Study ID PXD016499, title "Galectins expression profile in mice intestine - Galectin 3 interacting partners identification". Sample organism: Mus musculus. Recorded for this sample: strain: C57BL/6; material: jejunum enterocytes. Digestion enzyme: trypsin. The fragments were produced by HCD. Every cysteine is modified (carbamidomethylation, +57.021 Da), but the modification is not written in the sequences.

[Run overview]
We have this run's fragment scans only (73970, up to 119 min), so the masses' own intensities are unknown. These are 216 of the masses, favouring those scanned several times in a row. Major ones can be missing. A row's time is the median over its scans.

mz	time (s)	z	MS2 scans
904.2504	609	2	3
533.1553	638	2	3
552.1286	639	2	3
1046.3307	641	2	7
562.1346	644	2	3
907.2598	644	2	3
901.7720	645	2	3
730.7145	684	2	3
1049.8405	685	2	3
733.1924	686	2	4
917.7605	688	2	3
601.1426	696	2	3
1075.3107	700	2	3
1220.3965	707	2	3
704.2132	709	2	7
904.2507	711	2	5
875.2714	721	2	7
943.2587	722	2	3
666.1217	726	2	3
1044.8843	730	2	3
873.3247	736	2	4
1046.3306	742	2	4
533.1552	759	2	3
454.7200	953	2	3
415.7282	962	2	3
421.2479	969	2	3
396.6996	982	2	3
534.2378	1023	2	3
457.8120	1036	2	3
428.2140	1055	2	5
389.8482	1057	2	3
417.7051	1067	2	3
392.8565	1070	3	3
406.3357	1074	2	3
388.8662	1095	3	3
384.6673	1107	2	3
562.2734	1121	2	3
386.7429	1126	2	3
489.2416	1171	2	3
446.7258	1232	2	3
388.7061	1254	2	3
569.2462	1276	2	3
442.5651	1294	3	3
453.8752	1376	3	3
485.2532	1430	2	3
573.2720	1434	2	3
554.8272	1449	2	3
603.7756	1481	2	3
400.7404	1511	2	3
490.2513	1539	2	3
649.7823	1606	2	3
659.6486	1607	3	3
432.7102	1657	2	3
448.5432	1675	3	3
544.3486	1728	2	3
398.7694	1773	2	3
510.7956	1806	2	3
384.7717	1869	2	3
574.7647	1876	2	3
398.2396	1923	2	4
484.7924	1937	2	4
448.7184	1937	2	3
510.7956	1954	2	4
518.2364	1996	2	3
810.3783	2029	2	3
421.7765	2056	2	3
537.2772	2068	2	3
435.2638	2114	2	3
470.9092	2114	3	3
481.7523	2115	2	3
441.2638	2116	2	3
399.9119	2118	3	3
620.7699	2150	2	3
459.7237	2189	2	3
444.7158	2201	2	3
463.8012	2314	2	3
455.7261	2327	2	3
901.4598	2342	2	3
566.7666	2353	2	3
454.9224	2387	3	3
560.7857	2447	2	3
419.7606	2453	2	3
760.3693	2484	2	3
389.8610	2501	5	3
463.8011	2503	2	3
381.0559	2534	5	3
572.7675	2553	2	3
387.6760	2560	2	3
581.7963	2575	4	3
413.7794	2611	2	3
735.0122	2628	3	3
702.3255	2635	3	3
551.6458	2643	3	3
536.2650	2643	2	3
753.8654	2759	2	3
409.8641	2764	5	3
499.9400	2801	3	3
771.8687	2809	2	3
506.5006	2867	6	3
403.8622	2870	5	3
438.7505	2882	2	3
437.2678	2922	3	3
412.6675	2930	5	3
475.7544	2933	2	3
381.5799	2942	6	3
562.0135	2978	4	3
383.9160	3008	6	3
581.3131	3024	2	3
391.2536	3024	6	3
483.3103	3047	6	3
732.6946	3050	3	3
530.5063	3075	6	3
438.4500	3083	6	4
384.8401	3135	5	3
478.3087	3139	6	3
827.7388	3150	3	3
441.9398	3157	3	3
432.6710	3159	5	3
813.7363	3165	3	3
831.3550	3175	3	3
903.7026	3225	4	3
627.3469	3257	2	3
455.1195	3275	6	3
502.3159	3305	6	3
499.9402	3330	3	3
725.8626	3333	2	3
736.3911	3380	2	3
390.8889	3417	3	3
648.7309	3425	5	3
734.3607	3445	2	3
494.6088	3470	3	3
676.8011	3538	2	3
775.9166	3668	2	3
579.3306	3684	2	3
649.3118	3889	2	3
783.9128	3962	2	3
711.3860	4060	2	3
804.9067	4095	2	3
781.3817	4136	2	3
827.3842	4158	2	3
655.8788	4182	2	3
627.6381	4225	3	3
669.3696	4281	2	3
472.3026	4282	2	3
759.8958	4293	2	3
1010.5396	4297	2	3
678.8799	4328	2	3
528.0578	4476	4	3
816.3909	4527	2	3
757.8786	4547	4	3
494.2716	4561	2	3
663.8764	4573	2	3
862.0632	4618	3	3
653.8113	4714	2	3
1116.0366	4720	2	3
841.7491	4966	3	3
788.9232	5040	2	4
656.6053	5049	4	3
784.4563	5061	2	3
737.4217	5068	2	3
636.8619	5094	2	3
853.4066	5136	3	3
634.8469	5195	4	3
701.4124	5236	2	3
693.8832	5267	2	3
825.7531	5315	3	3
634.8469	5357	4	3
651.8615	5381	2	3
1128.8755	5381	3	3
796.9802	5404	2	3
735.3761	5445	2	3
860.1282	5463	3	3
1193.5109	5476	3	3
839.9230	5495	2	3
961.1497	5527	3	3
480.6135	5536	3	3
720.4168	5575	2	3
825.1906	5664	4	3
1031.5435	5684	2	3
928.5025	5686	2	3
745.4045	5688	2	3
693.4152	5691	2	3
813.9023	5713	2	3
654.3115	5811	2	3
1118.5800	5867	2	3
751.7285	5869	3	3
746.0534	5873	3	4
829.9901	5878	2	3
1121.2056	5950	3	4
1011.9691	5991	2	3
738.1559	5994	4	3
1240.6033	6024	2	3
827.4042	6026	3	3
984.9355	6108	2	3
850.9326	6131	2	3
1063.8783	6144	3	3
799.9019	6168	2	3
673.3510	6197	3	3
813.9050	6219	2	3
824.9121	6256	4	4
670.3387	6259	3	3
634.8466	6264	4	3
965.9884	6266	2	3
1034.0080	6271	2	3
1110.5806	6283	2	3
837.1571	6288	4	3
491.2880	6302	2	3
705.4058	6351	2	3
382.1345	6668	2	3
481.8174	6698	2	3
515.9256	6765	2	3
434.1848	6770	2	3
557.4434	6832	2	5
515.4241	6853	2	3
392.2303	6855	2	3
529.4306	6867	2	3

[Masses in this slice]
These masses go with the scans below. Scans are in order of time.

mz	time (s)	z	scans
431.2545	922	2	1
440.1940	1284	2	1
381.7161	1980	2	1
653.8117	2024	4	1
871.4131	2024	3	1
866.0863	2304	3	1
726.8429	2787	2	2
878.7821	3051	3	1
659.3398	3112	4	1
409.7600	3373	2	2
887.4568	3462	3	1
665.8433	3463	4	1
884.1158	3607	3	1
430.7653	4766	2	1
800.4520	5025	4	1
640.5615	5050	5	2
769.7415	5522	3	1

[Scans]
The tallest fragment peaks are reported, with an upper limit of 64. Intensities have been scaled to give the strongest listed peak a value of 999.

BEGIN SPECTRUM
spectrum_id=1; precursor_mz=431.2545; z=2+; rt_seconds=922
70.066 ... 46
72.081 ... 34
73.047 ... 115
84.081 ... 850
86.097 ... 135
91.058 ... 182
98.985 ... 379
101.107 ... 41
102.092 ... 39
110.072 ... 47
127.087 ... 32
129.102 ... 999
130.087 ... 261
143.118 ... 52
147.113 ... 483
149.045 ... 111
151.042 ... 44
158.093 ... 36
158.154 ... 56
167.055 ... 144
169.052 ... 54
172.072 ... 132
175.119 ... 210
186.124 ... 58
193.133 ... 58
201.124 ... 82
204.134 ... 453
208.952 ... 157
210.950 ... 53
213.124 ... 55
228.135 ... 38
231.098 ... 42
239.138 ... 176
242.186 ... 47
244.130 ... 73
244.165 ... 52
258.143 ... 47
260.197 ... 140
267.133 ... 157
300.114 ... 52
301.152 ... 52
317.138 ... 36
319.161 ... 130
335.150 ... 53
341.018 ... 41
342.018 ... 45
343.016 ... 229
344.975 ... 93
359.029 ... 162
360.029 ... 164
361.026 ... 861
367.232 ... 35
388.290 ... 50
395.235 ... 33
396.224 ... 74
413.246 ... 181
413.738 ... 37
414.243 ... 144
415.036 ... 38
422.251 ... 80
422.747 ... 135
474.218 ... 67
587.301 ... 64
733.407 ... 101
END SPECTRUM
Candidate peptides:
#1 KTEDKIK | 0.95
Fragment assignments:
* 129.102 = y1-H2O
* 84.081 = imm K-NH3
* 147.113 = y1
* 130.087 = y1-NH3
* 260.197 = y2
* 86.097 = imm L/I
* 733.407 = y6
* 422.251 = precursor-H2O 2+
* 474.218 = b4
* 213.124 = b2-NH3
* 388.290 = y3
* 242.186 = y2-H2O
* 101.107 = a1

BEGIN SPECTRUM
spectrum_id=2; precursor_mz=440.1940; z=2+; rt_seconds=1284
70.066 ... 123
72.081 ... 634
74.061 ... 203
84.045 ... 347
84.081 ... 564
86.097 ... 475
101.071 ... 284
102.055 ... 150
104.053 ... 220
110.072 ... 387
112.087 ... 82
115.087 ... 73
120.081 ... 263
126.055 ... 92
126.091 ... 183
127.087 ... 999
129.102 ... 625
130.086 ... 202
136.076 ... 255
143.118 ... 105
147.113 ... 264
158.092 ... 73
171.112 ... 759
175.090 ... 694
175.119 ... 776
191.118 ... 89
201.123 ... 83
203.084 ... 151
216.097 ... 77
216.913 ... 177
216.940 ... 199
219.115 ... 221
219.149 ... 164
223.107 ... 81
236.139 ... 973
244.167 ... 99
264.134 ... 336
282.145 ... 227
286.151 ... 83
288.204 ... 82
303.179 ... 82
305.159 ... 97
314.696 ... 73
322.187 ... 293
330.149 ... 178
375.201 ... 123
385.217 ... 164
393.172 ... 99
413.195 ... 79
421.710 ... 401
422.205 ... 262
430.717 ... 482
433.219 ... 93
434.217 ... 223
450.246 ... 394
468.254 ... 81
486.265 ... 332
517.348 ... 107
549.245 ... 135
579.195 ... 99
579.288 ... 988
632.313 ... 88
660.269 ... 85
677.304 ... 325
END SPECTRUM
Candidate peptides:
#1 AMQDMQR | 0.99
Fragment assignments:
* 175.119 = y1
* 175.090 = a2
* 84.045 = imm Q-NH3
* 677.304 = y5
* 101.071 = imm Q
* 434.217 = y3
* 104.053 = imm M
* 330.149 = y5-H2O 2+
* 203.084 = b2
* 549.245 = y4
* 286.151 = y2-NH3
* 112.087 = imm R-NH3
* 303.179 = y2
* 158.092 = y1-NH3

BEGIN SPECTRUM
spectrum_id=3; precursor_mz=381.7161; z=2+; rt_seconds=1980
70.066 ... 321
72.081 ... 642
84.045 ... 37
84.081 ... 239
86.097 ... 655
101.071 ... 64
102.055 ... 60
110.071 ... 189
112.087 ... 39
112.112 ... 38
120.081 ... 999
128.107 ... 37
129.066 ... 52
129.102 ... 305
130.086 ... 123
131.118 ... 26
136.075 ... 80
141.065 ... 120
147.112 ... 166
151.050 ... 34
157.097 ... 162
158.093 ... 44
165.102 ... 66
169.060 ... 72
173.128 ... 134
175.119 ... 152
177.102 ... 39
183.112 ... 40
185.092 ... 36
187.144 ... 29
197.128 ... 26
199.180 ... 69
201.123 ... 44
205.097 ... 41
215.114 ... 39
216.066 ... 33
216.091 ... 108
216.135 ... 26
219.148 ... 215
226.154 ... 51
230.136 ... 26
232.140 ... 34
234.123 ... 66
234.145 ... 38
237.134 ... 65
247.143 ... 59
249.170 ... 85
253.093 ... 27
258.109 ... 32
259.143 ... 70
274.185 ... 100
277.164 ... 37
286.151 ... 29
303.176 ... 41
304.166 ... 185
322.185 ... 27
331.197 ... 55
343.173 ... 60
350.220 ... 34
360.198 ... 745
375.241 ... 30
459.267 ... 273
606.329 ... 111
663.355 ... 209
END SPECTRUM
Candidate peptides:
#1 VGFVGAGR | 0.99
Fragment assignments:
* 120.081 = imm F
* 360.198 = y4
* 72.081 = imm V
* 129.102 = a2
* 459.267 = y5
* 219.148 = int FV-CO
* 663.355 = y7
* 304.166 = b3
* 157.097 = b2
* 175.119 = y1
* 606.329 = y6
* 101.071 = int GA-CO
* 343.173 = y4-NH3
* 247.143 = int FV
* 129.066 = int GA
* 158.093 = y1-NH3
* 205.097 = int GF
* 303.176 = y3
* 112.087 = imm R-NH3
* 177.102 = int GF-CO
* 215.114 = y2-NH3
* 232.140 = y2
* 286.151 = b3-H2O
* 230.136 = y5 2+

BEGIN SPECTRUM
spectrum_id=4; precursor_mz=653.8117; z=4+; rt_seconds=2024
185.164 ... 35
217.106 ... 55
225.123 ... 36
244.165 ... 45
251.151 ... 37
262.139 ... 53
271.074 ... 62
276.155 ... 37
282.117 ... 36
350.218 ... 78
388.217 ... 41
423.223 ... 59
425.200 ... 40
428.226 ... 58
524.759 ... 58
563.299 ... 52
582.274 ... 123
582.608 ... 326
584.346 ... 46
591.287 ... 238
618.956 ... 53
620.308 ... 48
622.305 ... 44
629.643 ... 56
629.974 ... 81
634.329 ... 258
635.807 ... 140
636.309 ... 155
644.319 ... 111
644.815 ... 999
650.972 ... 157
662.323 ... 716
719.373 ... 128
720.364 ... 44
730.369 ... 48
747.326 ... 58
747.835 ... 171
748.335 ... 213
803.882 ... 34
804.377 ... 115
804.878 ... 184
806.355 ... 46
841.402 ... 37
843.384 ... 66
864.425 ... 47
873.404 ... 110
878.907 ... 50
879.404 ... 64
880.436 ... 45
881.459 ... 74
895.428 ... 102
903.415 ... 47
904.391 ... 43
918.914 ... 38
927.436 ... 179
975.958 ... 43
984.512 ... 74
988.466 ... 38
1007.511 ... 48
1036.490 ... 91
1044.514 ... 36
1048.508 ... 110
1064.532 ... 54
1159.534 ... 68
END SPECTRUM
Candidate peptides:
#1 REAAYAPPASGNQNHPGM[Oxidation]YPVSGPK | 0.90
Fragment assignments:
* 662.323 = b6
* 634.329 = a6
* 591.287 = b5
* 927.436 = y18 2+
* 650.972 = y19 3+
* 644.319 = b6-H2O
* 1048.508 = y10
* 895.428 = y18-CH4SO 2+
* 984.512 = y10-CH4SO
* 843.384 = y16 2+
* 879.404 = y17 2+ 13C
* 524.759 = y10 2+
* 428.226 = b4
* 878.907 = y17 2+
* 730.369 = y7-NH3
* 584.346 = y6
* 244.165 = y2
* 975.958 = y19 2+
* 388.217 = y4
* 918.914 = y18-NH3 2+

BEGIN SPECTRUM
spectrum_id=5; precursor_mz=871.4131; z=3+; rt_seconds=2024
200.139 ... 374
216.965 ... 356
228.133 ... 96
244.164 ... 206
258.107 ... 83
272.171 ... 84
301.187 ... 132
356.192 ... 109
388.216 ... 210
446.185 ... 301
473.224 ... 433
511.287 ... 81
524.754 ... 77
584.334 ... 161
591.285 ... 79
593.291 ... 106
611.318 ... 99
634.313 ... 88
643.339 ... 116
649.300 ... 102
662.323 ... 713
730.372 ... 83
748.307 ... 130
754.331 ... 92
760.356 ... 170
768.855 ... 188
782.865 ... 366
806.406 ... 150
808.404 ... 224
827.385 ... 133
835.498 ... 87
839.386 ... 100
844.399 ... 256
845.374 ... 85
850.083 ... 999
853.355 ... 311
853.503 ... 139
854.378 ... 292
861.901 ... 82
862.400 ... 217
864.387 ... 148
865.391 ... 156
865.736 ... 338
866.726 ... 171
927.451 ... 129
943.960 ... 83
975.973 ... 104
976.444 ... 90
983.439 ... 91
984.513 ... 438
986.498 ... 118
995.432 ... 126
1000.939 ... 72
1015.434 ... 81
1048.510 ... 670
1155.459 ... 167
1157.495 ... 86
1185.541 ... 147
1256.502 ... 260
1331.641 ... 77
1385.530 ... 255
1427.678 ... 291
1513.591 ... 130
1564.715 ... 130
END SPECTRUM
The same neutral mass as scan 4, at another charge and at about the same time. The peaks in common include that scan's b5, b6, y2, y4, y6, y10, y10 2+ and y19 2+.
Candidate peptides:
#1 REAAYAPPASGNQNHPGM[Oxidation]YPVSGPK | 0.90
Fragment assignments:
* 850.083 = precursor-CH4SO 3+
* 662.323 = b6
* 1048.510 = y10
* 984.513 = y10-CH4SO
* 782.865 = b15 2+
* 865.736 = precursor-NH3 3+
* 1427.678 = b14
* 388.216 = y4
* 244.164 = y2
* 584.334 = y6
* 865.391 = precursor-H2O 3+
* 1185.541 = b12
* 301.187 = y3
* 1564.715 = b15
* 927.451 = b9
* 593.291 = b12 2+
* 975.973 = y19 2+
* 839.386 = b8-NH3
* 730.372 = y7-NH3
* 943.960 = y19-CH4SO 2+
* 591.285 = b5
* 524.754 = y10 2+

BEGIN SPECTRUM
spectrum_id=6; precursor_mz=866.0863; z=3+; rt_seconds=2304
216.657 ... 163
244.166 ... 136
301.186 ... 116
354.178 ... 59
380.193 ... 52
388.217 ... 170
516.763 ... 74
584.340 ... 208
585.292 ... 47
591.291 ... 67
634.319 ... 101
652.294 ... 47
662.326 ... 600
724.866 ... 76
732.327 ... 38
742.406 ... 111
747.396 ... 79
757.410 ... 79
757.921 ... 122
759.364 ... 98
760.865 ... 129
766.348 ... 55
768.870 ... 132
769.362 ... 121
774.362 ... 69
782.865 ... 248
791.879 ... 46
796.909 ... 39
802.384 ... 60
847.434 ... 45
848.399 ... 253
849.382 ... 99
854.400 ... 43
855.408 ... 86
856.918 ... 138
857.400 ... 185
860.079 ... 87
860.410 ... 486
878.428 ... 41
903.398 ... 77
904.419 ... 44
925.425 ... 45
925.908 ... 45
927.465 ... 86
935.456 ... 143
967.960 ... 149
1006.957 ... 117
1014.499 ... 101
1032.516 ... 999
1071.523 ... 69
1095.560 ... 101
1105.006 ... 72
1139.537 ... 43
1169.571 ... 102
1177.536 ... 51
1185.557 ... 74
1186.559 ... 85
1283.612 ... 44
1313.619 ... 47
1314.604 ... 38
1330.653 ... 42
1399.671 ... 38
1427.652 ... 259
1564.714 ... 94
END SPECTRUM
Against scan 5, the neutral mass is about 15.98 Da lighter. Shared peaks include scan 5's b12, b14, b15, b15 2+, y2, y3, y4 and y6. Moved by the same mass, divided by the ion's charge: scan 5's y10 to 1032.516, y10 2+ to 516.763.
Candidate peptides:
#1 REAAYAPPASGNQNHPGMYPVSGPK | 0.99
Fragment assignments:
* 1032.516 = y10
* 662.326 = b6
* 860.410 = precursor-NH3 3+
* 1427.652 = b14
* 782.865 = b15 2+
* 584.340 = y6
* 388.217 = y4
* 967.960 = y19 2+
* 935.456 = y9
* 244.166 = y2
* 1006.957 = b19 2+
* 301.186 = y3
* 1169.571 = y11
* 1014.499 = b10
* 759.364 = b7
* 1564.714 = b15
* 860.079 = precursor-H2O 3+
* 927.465 = b9
* 1186.559 = b12 13C
* 747.396 = y7
* 516.763 = y10 2+
* 1185.557 = b12
* 1105.006 = b21 2+
* 774.362 = b15-NH3 2+
* 1071.523 = b11
* 591.291 = b5
* 380.193 = b7 2+
* 585.292 = y11 2+
* 1313.619 = b13
* 791.879 = y15 2+
* 925.425 = b18 2+
* 1283.612 = y12
* 1139.537 = b22-H2O 2+
* 878.428 = y8
* 1399.671 = a14

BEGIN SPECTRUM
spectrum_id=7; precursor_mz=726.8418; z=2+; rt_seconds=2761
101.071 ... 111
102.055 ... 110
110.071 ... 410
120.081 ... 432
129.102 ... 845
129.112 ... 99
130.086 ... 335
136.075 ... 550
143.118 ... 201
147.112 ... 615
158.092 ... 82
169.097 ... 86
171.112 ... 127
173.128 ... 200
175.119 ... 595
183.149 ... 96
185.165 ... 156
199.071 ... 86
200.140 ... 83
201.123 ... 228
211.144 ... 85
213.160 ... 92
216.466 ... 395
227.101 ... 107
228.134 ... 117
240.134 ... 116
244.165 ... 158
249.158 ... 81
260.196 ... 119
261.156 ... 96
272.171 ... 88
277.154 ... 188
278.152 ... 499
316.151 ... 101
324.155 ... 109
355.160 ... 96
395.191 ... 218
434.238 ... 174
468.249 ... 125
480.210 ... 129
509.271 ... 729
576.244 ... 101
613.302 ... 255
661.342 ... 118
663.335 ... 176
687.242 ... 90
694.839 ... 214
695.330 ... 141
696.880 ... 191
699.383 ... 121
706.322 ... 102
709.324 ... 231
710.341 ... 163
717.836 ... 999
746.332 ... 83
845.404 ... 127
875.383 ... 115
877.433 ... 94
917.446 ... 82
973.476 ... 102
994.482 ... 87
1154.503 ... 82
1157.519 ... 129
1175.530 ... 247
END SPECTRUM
Candidate peptides:
#1 [Acetyl]-RFDDAVVQSDMK | 0.30
Fragment assignments:
* 717.836 = precursor-H2O 2+
* 129.102 = y1-H2O
* 147.112 = y1
* 278.152 = y2
* 120.081 = imm F
* 130.086 = y1-NH3
* 1175.530 = b10
* 395.191 = y7-NH3 2+
* 480.210 = y4
* 1157.519 = b10-H2O
* 845.404 = b7
* 101.071 = imm Q
* 973.476 = b8
* 576.244 = b4
* 129.112 = imm R
* 877.433 = y8

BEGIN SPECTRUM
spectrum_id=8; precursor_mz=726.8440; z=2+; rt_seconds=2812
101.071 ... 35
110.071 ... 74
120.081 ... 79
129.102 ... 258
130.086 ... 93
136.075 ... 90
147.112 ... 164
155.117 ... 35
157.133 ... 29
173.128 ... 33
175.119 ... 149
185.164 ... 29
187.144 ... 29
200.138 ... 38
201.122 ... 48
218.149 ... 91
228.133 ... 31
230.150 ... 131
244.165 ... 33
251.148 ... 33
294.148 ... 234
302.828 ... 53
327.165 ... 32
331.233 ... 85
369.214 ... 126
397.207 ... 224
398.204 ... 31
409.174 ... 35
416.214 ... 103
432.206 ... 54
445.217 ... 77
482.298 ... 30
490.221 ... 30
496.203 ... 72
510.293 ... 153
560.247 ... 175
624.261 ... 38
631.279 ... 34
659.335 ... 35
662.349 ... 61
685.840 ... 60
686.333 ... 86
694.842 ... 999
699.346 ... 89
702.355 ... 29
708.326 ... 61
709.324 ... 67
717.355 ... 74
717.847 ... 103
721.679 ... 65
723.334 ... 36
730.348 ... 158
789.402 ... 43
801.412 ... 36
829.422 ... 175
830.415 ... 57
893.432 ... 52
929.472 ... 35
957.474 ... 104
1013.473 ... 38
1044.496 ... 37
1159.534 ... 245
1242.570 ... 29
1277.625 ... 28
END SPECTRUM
Candidate peptides:
#1 [Delta:H(2)C(2)]-RFDDAVVQSDM[Oxidation]K | 0.80
Fragment assignments:
* 694.842 = precursor-CH4SO 2+
* 129.102 = y1-H2O
* 1159.534 = b10
* 294.148 = y2
* 560.247 = b4
* 829.422 = b7
* 147.112 = y1
* 730.348 = b6
* 230.150 = y2-CH4SO
* 957.474 = b8
* 130.086 = y1-NH3
* 120.081 = imm F
* 445.217 = b3
* 496.203 = y4
* 432.206 = y4-CH4SO
* 893.432 = y8
* 624.261 = y5
* 1044.496 = b9
* 723.334 = y6
* 409.174 = y3
* 659.335 = y6-CH4SO
* 101.071 = imm Q
* 631.279 = b5
* 1242.570 = b11-CH4SO
* 702.355 = a6

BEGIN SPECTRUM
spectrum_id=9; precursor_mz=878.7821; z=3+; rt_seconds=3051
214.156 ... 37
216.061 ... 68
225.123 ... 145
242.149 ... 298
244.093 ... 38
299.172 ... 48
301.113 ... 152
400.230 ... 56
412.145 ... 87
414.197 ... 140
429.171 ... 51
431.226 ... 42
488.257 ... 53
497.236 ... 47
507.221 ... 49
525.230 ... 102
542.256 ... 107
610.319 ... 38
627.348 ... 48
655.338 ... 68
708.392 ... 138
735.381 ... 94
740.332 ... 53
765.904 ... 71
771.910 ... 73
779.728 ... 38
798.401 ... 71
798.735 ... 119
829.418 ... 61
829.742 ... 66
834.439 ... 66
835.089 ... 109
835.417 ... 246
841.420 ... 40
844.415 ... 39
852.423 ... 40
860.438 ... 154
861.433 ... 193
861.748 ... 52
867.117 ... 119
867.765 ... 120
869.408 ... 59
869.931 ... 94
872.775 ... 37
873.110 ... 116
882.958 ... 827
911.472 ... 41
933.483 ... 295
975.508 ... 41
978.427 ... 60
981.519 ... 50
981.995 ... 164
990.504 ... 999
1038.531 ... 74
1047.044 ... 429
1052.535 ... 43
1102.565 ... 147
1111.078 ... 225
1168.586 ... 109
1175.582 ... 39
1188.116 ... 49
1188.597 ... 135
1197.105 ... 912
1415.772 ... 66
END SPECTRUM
Candidate peptides:
#1 LQGDQINTPHDVLVEYQQRPQR | 0.99
Fragment assignments:
* 990.504 = y16 2+
* 1197.105 = y20 2+
* 882.958 = y14 2+
* 1047.044 = y17 2+
* 242.149 = b2
* 933.483 = y15 2+
* 1111.078 = y18 2+
* 981.995 = y16-NH3 2+
* 301.113 = int QGD
* 1102.565 = y18-NH3 2+
* 225.123 = b2-NH3
* 414.197 = b4
* 708.392 = y11 2+
* 1188.597 = y20-NH3 2+
* 798.735 = y20 3+ 13C
* 873.110 = precursor-NH3 3+
* 1168.586 = y19 2+
* 542.256 = b5
* 525.230 = b5-NH3
* 1038.531 = y17-NH3 2+
* 765.904 = b14 2+
* 798.401 = y20 3+
* 655.338 = b6
* 1415.772 = y11
* 834.439 = y13 2+
* 400.230 = y3
* 488.257 = y7 2+
* 429.171 = int QGDQ
* 627.348 = a6
* 299.172 = b3
* 975.508 = y7
* 852.423 = b8-H2O
* 244.093 = int DQ
* 214.156 = a2
* 872.775 = precursor-H2O 3+

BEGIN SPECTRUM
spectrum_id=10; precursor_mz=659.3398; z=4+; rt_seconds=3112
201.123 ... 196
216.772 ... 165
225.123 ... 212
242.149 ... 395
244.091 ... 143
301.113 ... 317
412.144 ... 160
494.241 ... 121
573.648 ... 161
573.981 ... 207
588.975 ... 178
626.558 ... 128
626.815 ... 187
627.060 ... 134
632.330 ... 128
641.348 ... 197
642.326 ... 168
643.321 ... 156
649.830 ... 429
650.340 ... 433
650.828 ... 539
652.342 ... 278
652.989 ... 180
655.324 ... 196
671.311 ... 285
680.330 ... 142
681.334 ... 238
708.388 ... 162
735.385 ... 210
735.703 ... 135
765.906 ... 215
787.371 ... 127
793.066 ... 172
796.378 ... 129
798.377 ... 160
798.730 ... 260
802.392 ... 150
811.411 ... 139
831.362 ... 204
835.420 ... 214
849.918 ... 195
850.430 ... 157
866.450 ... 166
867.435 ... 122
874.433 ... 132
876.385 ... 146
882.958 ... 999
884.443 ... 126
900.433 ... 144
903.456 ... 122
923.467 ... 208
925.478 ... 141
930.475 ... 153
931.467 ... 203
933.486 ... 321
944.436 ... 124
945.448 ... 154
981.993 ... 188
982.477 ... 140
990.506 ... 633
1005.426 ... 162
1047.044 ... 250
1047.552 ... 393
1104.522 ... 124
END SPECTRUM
The same neutral mass as scan 9, at another charge. Shared peaks include that scan's b2, b14 2+, y11 2+, y14 2+, y15 2+, y16 2+ and y17 2+.
Candidate peptides:
#1 LQGDQINTPHDVLVEYQQRPQR | 0.90
Fragment assignments:
* 882.958 = y14 2+
* 990.506 = y16 2+
* 650.340 = y10-NH3 2+
* 242.149 = b2
* 1047.552 = y17 2+ 13C
* 933.486 = y15 2+
* 301.113 = int QGD
* 1047.044 = y17 2+
* 765.906 = b14 2+
* 225.123 = b2-NH3
* 981.993 = y16-NH3 2+
* 588.975 = y14 3+
* 708.388 = y11 2+
* 874.433 = y14-NH3 2+

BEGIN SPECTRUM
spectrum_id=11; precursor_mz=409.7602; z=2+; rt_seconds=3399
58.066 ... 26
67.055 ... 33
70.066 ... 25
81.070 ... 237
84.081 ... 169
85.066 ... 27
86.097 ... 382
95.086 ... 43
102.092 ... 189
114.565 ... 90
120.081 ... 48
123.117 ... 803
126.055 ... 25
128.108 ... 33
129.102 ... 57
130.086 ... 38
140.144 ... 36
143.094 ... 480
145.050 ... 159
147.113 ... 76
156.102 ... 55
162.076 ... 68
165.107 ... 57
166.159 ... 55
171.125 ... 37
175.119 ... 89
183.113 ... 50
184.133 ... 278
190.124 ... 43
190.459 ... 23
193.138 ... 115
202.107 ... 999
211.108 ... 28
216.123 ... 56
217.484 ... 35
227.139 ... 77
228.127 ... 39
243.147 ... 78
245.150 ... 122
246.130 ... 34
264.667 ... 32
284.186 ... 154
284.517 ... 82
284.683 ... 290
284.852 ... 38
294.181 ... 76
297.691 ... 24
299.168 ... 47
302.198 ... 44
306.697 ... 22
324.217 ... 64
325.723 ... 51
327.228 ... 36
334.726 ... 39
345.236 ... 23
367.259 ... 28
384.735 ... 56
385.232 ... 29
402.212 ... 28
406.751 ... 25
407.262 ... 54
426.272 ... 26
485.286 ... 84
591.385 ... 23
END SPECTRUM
Candidate peptides:
#1 LNAILFK | 0.90
Fragment assignments:
* 86.097 = imm L/I
* 84.081 = imm K-NH3
* 294.181 = y2
* 147.113 = y1
* 129.102 = y1-H2O
* 407.262 = y3
* 120.081 = imm F
* 299.168 = b3
* 130.086 = y1-NH3
* 211.108 = b2-NH3
* 591.385 = y5

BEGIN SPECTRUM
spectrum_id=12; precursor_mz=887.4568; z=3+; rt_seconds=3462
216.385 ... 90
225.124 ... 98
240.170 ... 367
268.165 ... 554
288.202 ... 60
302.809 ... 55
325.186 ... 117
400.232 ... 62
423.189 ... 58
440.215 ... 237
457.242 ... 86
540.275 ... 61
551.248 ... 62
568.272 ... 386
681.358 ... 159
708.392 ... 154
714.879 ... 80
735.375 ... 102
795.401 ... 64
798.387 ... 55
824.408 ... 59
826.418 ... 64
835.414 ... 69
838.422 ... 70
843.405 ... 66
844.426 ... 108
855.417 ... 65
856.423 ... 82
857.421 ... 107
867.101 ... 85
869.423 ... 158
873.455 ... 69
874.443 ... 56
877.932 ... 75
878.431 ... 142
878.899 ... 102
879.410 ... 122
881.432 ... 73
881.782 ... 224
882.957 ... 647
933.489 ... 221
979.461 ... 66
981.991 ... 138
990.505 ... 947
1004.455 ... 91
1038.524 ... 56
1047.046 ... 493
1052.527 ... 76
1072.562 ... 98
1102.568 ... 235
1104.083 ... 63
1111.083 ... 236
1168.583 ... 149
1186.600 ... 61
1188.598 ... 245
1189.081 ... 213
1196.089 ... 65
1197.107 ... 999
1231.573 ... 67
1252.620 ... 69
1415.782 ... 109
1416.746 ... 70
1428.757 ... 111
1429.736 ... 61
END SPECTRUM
Candidate peptides:
#1 [Delta:H(2)C(2)]-LQGDQINTPHDVLVEYQQRPQR | 0.35
Fragment assignments:
* 1197.107 = y20 2+
* 990.505 = y16 2+
* 882.957 = y14 2+
* 268.165 = b2
* 1047.046 = y17 2+
* 568.272 = b5
* 240.170 = a2
* 1188.598 = y20-NH3 2+
* 440.215 = b4
* 1111.083 = y18 2+
* 1102.568 = y18-NH3 2+
* 881.782 = precursor-NH3 3+
* 933.489 = y15 2+
* 681.358 = b6
* 708.392 = y11 2+
* 1168.583 = y19 2+
* 878.431 = b8-H2O
* 981.991 = y16-NH3 2+
* 879.410 = b8-NH3
* 325.186 = b3
* 1415.782 = y11
* 457.242 = int QINT
* 1252.620 = y21-NH3 2+
* 795.401 = b7
* 400.232 = y3
* 551.248 = b5-NH3
* 1186.600 = y9-NH3
* 540.275 = a5
* 423.189 = b4-NH3
* 1038.524 = y17-NH3 2+
* 874.443 = y14-NH3 2+

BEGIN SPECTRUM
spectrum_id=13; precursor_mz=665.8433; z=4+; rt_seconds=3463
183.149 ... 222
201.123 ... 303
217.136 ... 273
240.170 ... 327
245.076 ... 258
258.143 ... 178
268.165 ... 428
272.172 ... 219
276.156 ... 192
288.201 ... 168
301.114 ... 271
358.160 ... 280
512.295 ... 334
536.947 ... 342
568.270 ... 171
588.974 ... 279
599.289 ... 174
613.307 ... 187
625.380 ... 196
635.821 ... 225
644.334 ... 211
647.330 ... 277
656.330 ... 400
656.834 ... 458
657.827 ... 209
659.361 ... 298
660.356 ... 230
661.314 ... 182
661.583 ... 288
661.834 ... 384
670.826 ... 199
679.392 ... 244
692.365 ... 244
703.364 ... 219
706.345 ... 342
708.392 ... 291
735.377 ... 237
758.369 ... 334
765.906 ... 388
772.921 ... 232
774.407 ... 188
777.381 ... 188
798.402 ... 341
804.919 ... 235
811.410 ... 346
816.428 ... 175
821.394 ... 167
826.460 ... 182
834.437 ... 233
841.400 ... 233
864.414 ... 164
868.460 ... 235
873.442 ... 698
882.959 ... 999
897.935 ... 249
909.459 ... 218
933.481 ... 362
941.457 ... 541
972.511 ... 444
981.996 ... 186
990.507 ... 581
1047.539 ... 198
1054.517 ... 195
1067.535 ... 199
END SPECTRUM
Candidate peptides:
#1 [Delta:H(2)C(2)]-LQGDQINTPHDVLVEYQQRPQR | 0.30
Fragment assignments:
* 882.959 = y14 2+
* 990.507 = y16 2+
* 268.165 = b2
* 765.906 = y12 2+
* 661.834 = precursor-NH3 4+ 13C
* 933.481 = y15 2+
* 798.402 = y20 3+
* 240.170 = a2
* 708.392 = y11 2+
* 661.583 = precursor-NH3 4+
* 588.974 = y14 3+
* 301.114 = int QGD
* 834.437 = y13 2+
* 777.381 = b7-H2O
* 981.996 = y16-NH3 2+
* 568.270 = b5

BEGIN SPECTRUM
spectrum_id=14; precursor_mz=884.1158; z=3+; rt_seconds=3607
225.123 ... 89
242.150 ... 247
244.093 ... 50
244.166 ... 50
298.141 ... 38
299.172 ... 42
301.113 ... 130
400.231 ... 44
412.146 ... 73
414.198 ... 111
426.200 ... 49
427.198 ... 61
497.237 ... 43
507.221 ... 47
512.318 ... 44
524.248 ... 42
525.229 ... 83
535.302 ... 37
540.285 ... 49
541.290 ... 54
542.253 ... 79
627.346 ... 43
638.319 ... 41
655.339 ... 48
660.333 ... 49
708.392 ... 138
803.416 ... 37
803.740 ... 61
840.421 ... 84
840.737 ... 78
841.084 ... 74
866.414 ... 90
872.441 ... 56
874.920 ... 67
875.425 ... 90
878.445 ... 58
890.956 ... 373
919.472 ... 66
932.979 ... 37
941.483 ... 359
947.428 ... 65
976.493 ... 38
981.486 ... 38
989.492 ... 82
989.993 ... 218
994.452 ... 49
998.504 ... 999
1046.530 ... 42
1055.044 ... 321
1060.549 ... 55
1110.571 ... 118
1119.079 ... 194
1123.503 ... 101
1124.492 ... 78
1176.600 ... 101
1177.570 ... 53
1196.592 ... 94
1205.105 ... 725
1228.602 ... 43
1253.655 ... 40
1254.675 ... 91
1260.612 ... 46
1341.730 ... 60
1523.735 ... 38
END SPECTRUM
Candidate peptides:
#1 LQGDQINTPH[Oxidation]DVLVEYQQRPQR | 0.35
#2 LQGDQINTP[Oxidation]HDVLVEYQQRPQR | 0.05
Fragment assignments, taking the likeliest candidate:
* 998.504 = y16 2+
* 1205.105 = y20 2+
* 890.956 = y14 2+
* 941.483 = y15 2+
* 1055.044 = y17 2+
* 242.150 = b2
* 989.993 = y16-NH3 2+
* 1119.079 = y18 2+
* 708.392 = y11 2+
* 301.113 = int QGD
* 1110.571 = y18-NH3 2+
* 414.198 = b4
* 1176.600 = y19 2+
* 1196.592 = y20-NH3 2+
* 225.123 = b2-NH3
* 525.229 = b5-NH3
* 989.492 = y16-H2O 2+
* 542.253 = b5
* 803.740 = y20 3+
* 878.445 = precursor-NH3 3+
* 244.093 = int DQ
* 655.339 = b6
* 1260.612 = y21-NH3 2+
* 400.231 = y3
* 627.346 = a6
* 524.248 = b5-H2O
* 1046.530 = y17-NH3 2+
* 299.172 = b3
* 638.319 = b6-NH3
* 932.979 = y15-NH3 2+

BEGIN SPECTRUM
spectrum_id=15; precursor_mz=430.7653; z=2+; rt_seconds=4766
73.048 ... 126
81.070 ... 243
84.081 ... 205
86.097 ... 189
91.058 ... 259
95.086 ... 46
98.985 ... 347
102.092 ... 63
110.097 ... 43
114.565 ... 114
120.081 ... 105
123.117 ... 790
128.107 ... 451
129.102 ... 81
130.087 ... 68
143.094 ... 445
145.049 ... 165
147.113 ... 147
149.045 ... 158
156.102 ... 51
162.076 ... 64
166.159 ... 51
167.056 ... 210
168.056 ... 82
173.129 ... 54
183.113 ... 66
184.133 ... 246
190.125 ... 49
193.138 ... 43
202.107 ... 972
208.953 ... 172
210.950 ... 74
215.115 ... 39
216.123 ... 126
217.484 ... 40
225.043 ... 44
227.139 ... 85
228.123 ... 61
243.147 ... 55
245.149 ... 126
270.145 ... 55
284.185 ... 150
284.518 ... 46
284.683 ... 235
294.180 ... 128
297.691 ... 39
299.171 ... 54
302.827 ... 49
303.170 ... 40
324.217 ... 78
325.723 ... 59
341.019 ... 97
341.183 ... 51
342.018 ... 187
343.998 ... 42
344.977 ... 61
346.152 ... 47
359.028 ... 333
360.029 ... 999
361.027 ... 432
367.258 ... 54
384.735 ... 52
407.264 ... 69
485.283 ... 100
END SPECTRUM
Candidate peptides:
#1 [Acetyl]-LNAILFK | 0.40
Fragment assignments:
* 128.107 = a1
* 84.081 = imm K-NH3
* 86.097 = imm L/I
* 147.113 = y1
* 294.180 = y2
* 120.081 = imm F
* 129.102 = y1-H2O
* 407.264 = y3
* 130.087 = y1-NH3
* 270.145 = b2
* 341.183 = b3
* 156.102 = b1

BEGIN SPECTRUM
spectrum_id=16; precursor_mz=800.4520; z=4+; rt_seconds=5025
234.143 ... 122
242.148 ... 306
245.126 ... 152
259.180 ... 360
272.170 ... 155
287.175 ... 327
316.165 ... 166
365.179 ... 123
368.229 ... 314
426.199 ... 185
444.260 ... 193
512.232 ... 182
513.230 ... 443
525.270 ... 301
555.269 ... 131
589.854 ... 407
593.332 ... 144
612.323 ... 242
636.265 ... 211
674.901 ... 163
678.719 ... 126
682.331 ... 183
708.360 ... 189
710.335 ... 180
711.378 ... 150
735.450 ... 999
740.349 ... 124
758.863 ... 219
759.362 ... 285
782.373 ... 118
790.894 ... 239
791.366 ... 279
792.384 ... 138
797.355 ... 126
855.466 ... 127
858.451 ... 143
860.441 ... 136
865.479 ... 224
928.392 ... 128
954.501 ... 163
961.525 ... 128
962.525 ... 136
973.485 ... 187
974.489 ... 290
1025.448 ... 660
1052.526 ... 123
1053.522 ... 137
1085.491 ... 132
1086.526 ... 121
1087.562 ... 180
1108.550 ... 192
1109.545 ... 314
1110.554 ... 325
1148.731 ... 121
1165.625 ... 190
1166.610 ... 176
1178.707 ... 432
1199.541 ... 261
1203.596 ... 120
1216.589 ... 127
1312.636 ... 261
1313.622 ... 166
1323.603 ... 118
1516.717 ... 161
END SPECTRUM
Candidate peptides:
#1 GKFVHLTDIKAGAHN[Deamidated]FLGIPFAKPPVGPLR | 0.60
Fragment assignments:
* 735.450 = y7
* 1178.707 = y11
* 589.854 = y11 2+
* 368.229 = y7 2+
* 316.165 = b3-NH3
* 954.501 = b18 2+
* 674.901 = y13 2+
* 860.441 = b16-H2O 2+

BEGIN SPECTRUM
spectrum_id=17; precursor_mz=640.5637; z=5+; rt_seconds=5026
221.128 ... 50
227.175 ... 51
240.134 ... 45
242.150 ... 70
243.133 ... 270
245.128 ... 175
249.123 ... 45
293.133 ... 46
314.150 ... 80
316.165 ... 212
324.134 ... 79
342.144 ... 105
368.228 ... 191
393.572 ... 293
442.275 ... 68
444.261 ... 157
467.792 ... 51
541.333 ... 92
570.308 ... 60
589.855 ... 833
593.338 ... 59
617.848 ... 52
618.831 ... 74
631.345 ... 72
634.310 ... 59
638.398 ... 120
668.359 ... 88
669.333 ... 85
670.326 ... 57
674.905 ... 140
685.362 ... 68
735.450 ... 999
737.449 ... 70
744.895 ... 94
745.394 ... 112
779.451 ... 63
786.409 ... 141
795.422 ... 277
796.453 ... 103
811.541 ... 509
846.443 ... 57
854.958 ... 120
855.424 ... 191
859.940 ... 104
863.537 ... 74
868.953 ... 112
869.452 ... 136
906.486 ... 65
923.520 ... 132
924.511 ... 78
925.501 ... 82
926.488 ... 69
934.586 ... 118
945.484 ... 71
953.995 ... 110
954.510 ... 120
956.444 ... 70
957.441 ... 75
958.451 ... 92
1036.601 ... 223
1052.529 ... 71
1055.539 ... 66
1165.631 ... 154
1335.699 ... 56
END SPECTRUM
Candidate peptides:
#1 GKFVHLTDIKAGAHN[Deamidated]FLGIPFAKPPVGPLR | 0.85
Fragment assignments:
* 735.450 = y7
* 589.855 = y11 2+
* 393.572 = y11 3+
* 316.165 = b3-NH3
* 368.228 = y7 2+
* 444.261 = int PFAK
* 674.905 = y13 2+
* 869.452 = b16 2+
* 638.398 = y6
* 954.510 = b18 2+
* 934.586 = y9
* 541.333 = y10 2+
* 863.537 = y8
* 442.275 = y4
* 467.792 = y9 2+

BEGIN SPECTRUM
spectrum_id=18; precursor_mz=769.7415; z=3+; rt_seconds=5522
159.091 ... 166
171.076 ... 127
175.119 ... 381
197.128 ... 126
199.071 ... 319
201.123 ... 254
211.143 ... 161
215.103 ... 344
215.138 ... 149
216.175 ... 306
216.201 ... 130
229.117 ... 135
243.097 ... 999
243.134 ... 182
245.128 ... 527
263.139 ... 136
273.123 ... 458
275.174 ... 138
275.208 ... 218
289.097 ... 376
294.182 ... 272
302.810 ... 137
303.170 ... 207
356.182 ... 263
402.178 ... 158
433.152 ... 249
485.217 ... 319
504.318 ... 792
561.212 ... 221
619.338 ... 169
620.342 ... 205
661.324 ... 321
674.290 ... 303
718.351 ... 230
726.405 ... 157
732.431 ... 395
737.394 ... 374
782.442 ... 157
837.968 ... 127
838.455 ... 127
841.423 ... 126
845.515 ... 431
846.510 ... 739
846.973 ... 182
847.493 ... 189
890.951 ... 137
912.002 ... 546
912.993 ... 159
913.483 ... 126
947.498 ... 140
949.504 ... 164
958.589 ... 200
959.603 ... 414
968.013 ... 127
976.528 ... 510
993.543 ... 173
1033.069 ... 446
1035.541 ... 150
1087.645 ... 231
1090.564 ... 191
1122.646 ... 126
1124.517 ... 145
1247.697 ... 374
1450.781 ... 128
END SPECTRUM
Candidate peptides:
#1 [Delta:H(2)C(2)]-TDLEMQIESLKEELAYLKK | 0.25
Fragment assignments:
* 243.097 = b2
* 846.510 = y7-H2O
* 912.002 = y15 2+
* 976.528 = y16 2+
* 1033.069 = y17 2+
* 215.103 = a2
* 485.217 = b4
* 356.182 = b3
* 275.208 = y2
* 1090.564 = y18 2+
* 847.493 = y7-NH3
* 993.543 = y8
* 782.442 = y13 2+
* 837.968 = y14-NH3 2+
* 968.013 = y16-NH3 2+

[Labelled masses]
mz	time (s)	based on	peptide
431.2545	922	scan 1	KTEDKIK
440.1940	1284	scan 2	AMQDMQR
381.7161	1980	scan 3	VGFVGAGR
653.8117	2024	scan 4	REAAYAPPASGNQNHPGM[Oxidation]YPVSGPK
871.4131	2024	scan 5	REAAYAPPASGNQNHPGM[Oxidation]YPVSGPK
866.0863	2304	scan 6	REAAYAPPASGNQNHPGMYPVSGPK
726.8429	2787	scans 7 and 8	[Delta:H(2)C(2)]-RFDDAVVQSDM[Oxidation]K (uncertain)
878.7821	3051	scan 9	LQGDQINTPHDVLVEYQQRPQR
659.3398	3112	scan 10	LQGDQINTPHDVLVEYQQRPQR
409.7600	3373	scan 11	LNAILFK
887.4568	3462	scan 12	[Delta:H(2)C(2)]-LQGDQINTPHDVLVEYQQRPQR (only a guess)
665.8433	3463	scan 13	[Delta:H(2)C(2)]-LQGDQINTPHDVLVEYQQRPQR (only a guess)
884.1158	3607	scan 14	LQGDQINTPH[Oxidation]DVLVEYQQRPQR (only a guess)
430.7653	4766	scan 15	[Acetyl]-LNAILFK (only a guess)
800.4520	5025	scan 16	GKFVHLTDIKAGAHN[Deamidated]FLGIPFAKPPVGPLR (uncertain)
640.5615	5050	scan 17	GKFVHLTDIKAGAHN[Deamidated]FLGIPFAKPPVGPLR
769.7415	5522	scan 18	[Delta:H(2)C(2)]-TDLEMQIESLKEELAYLKK (only a guess)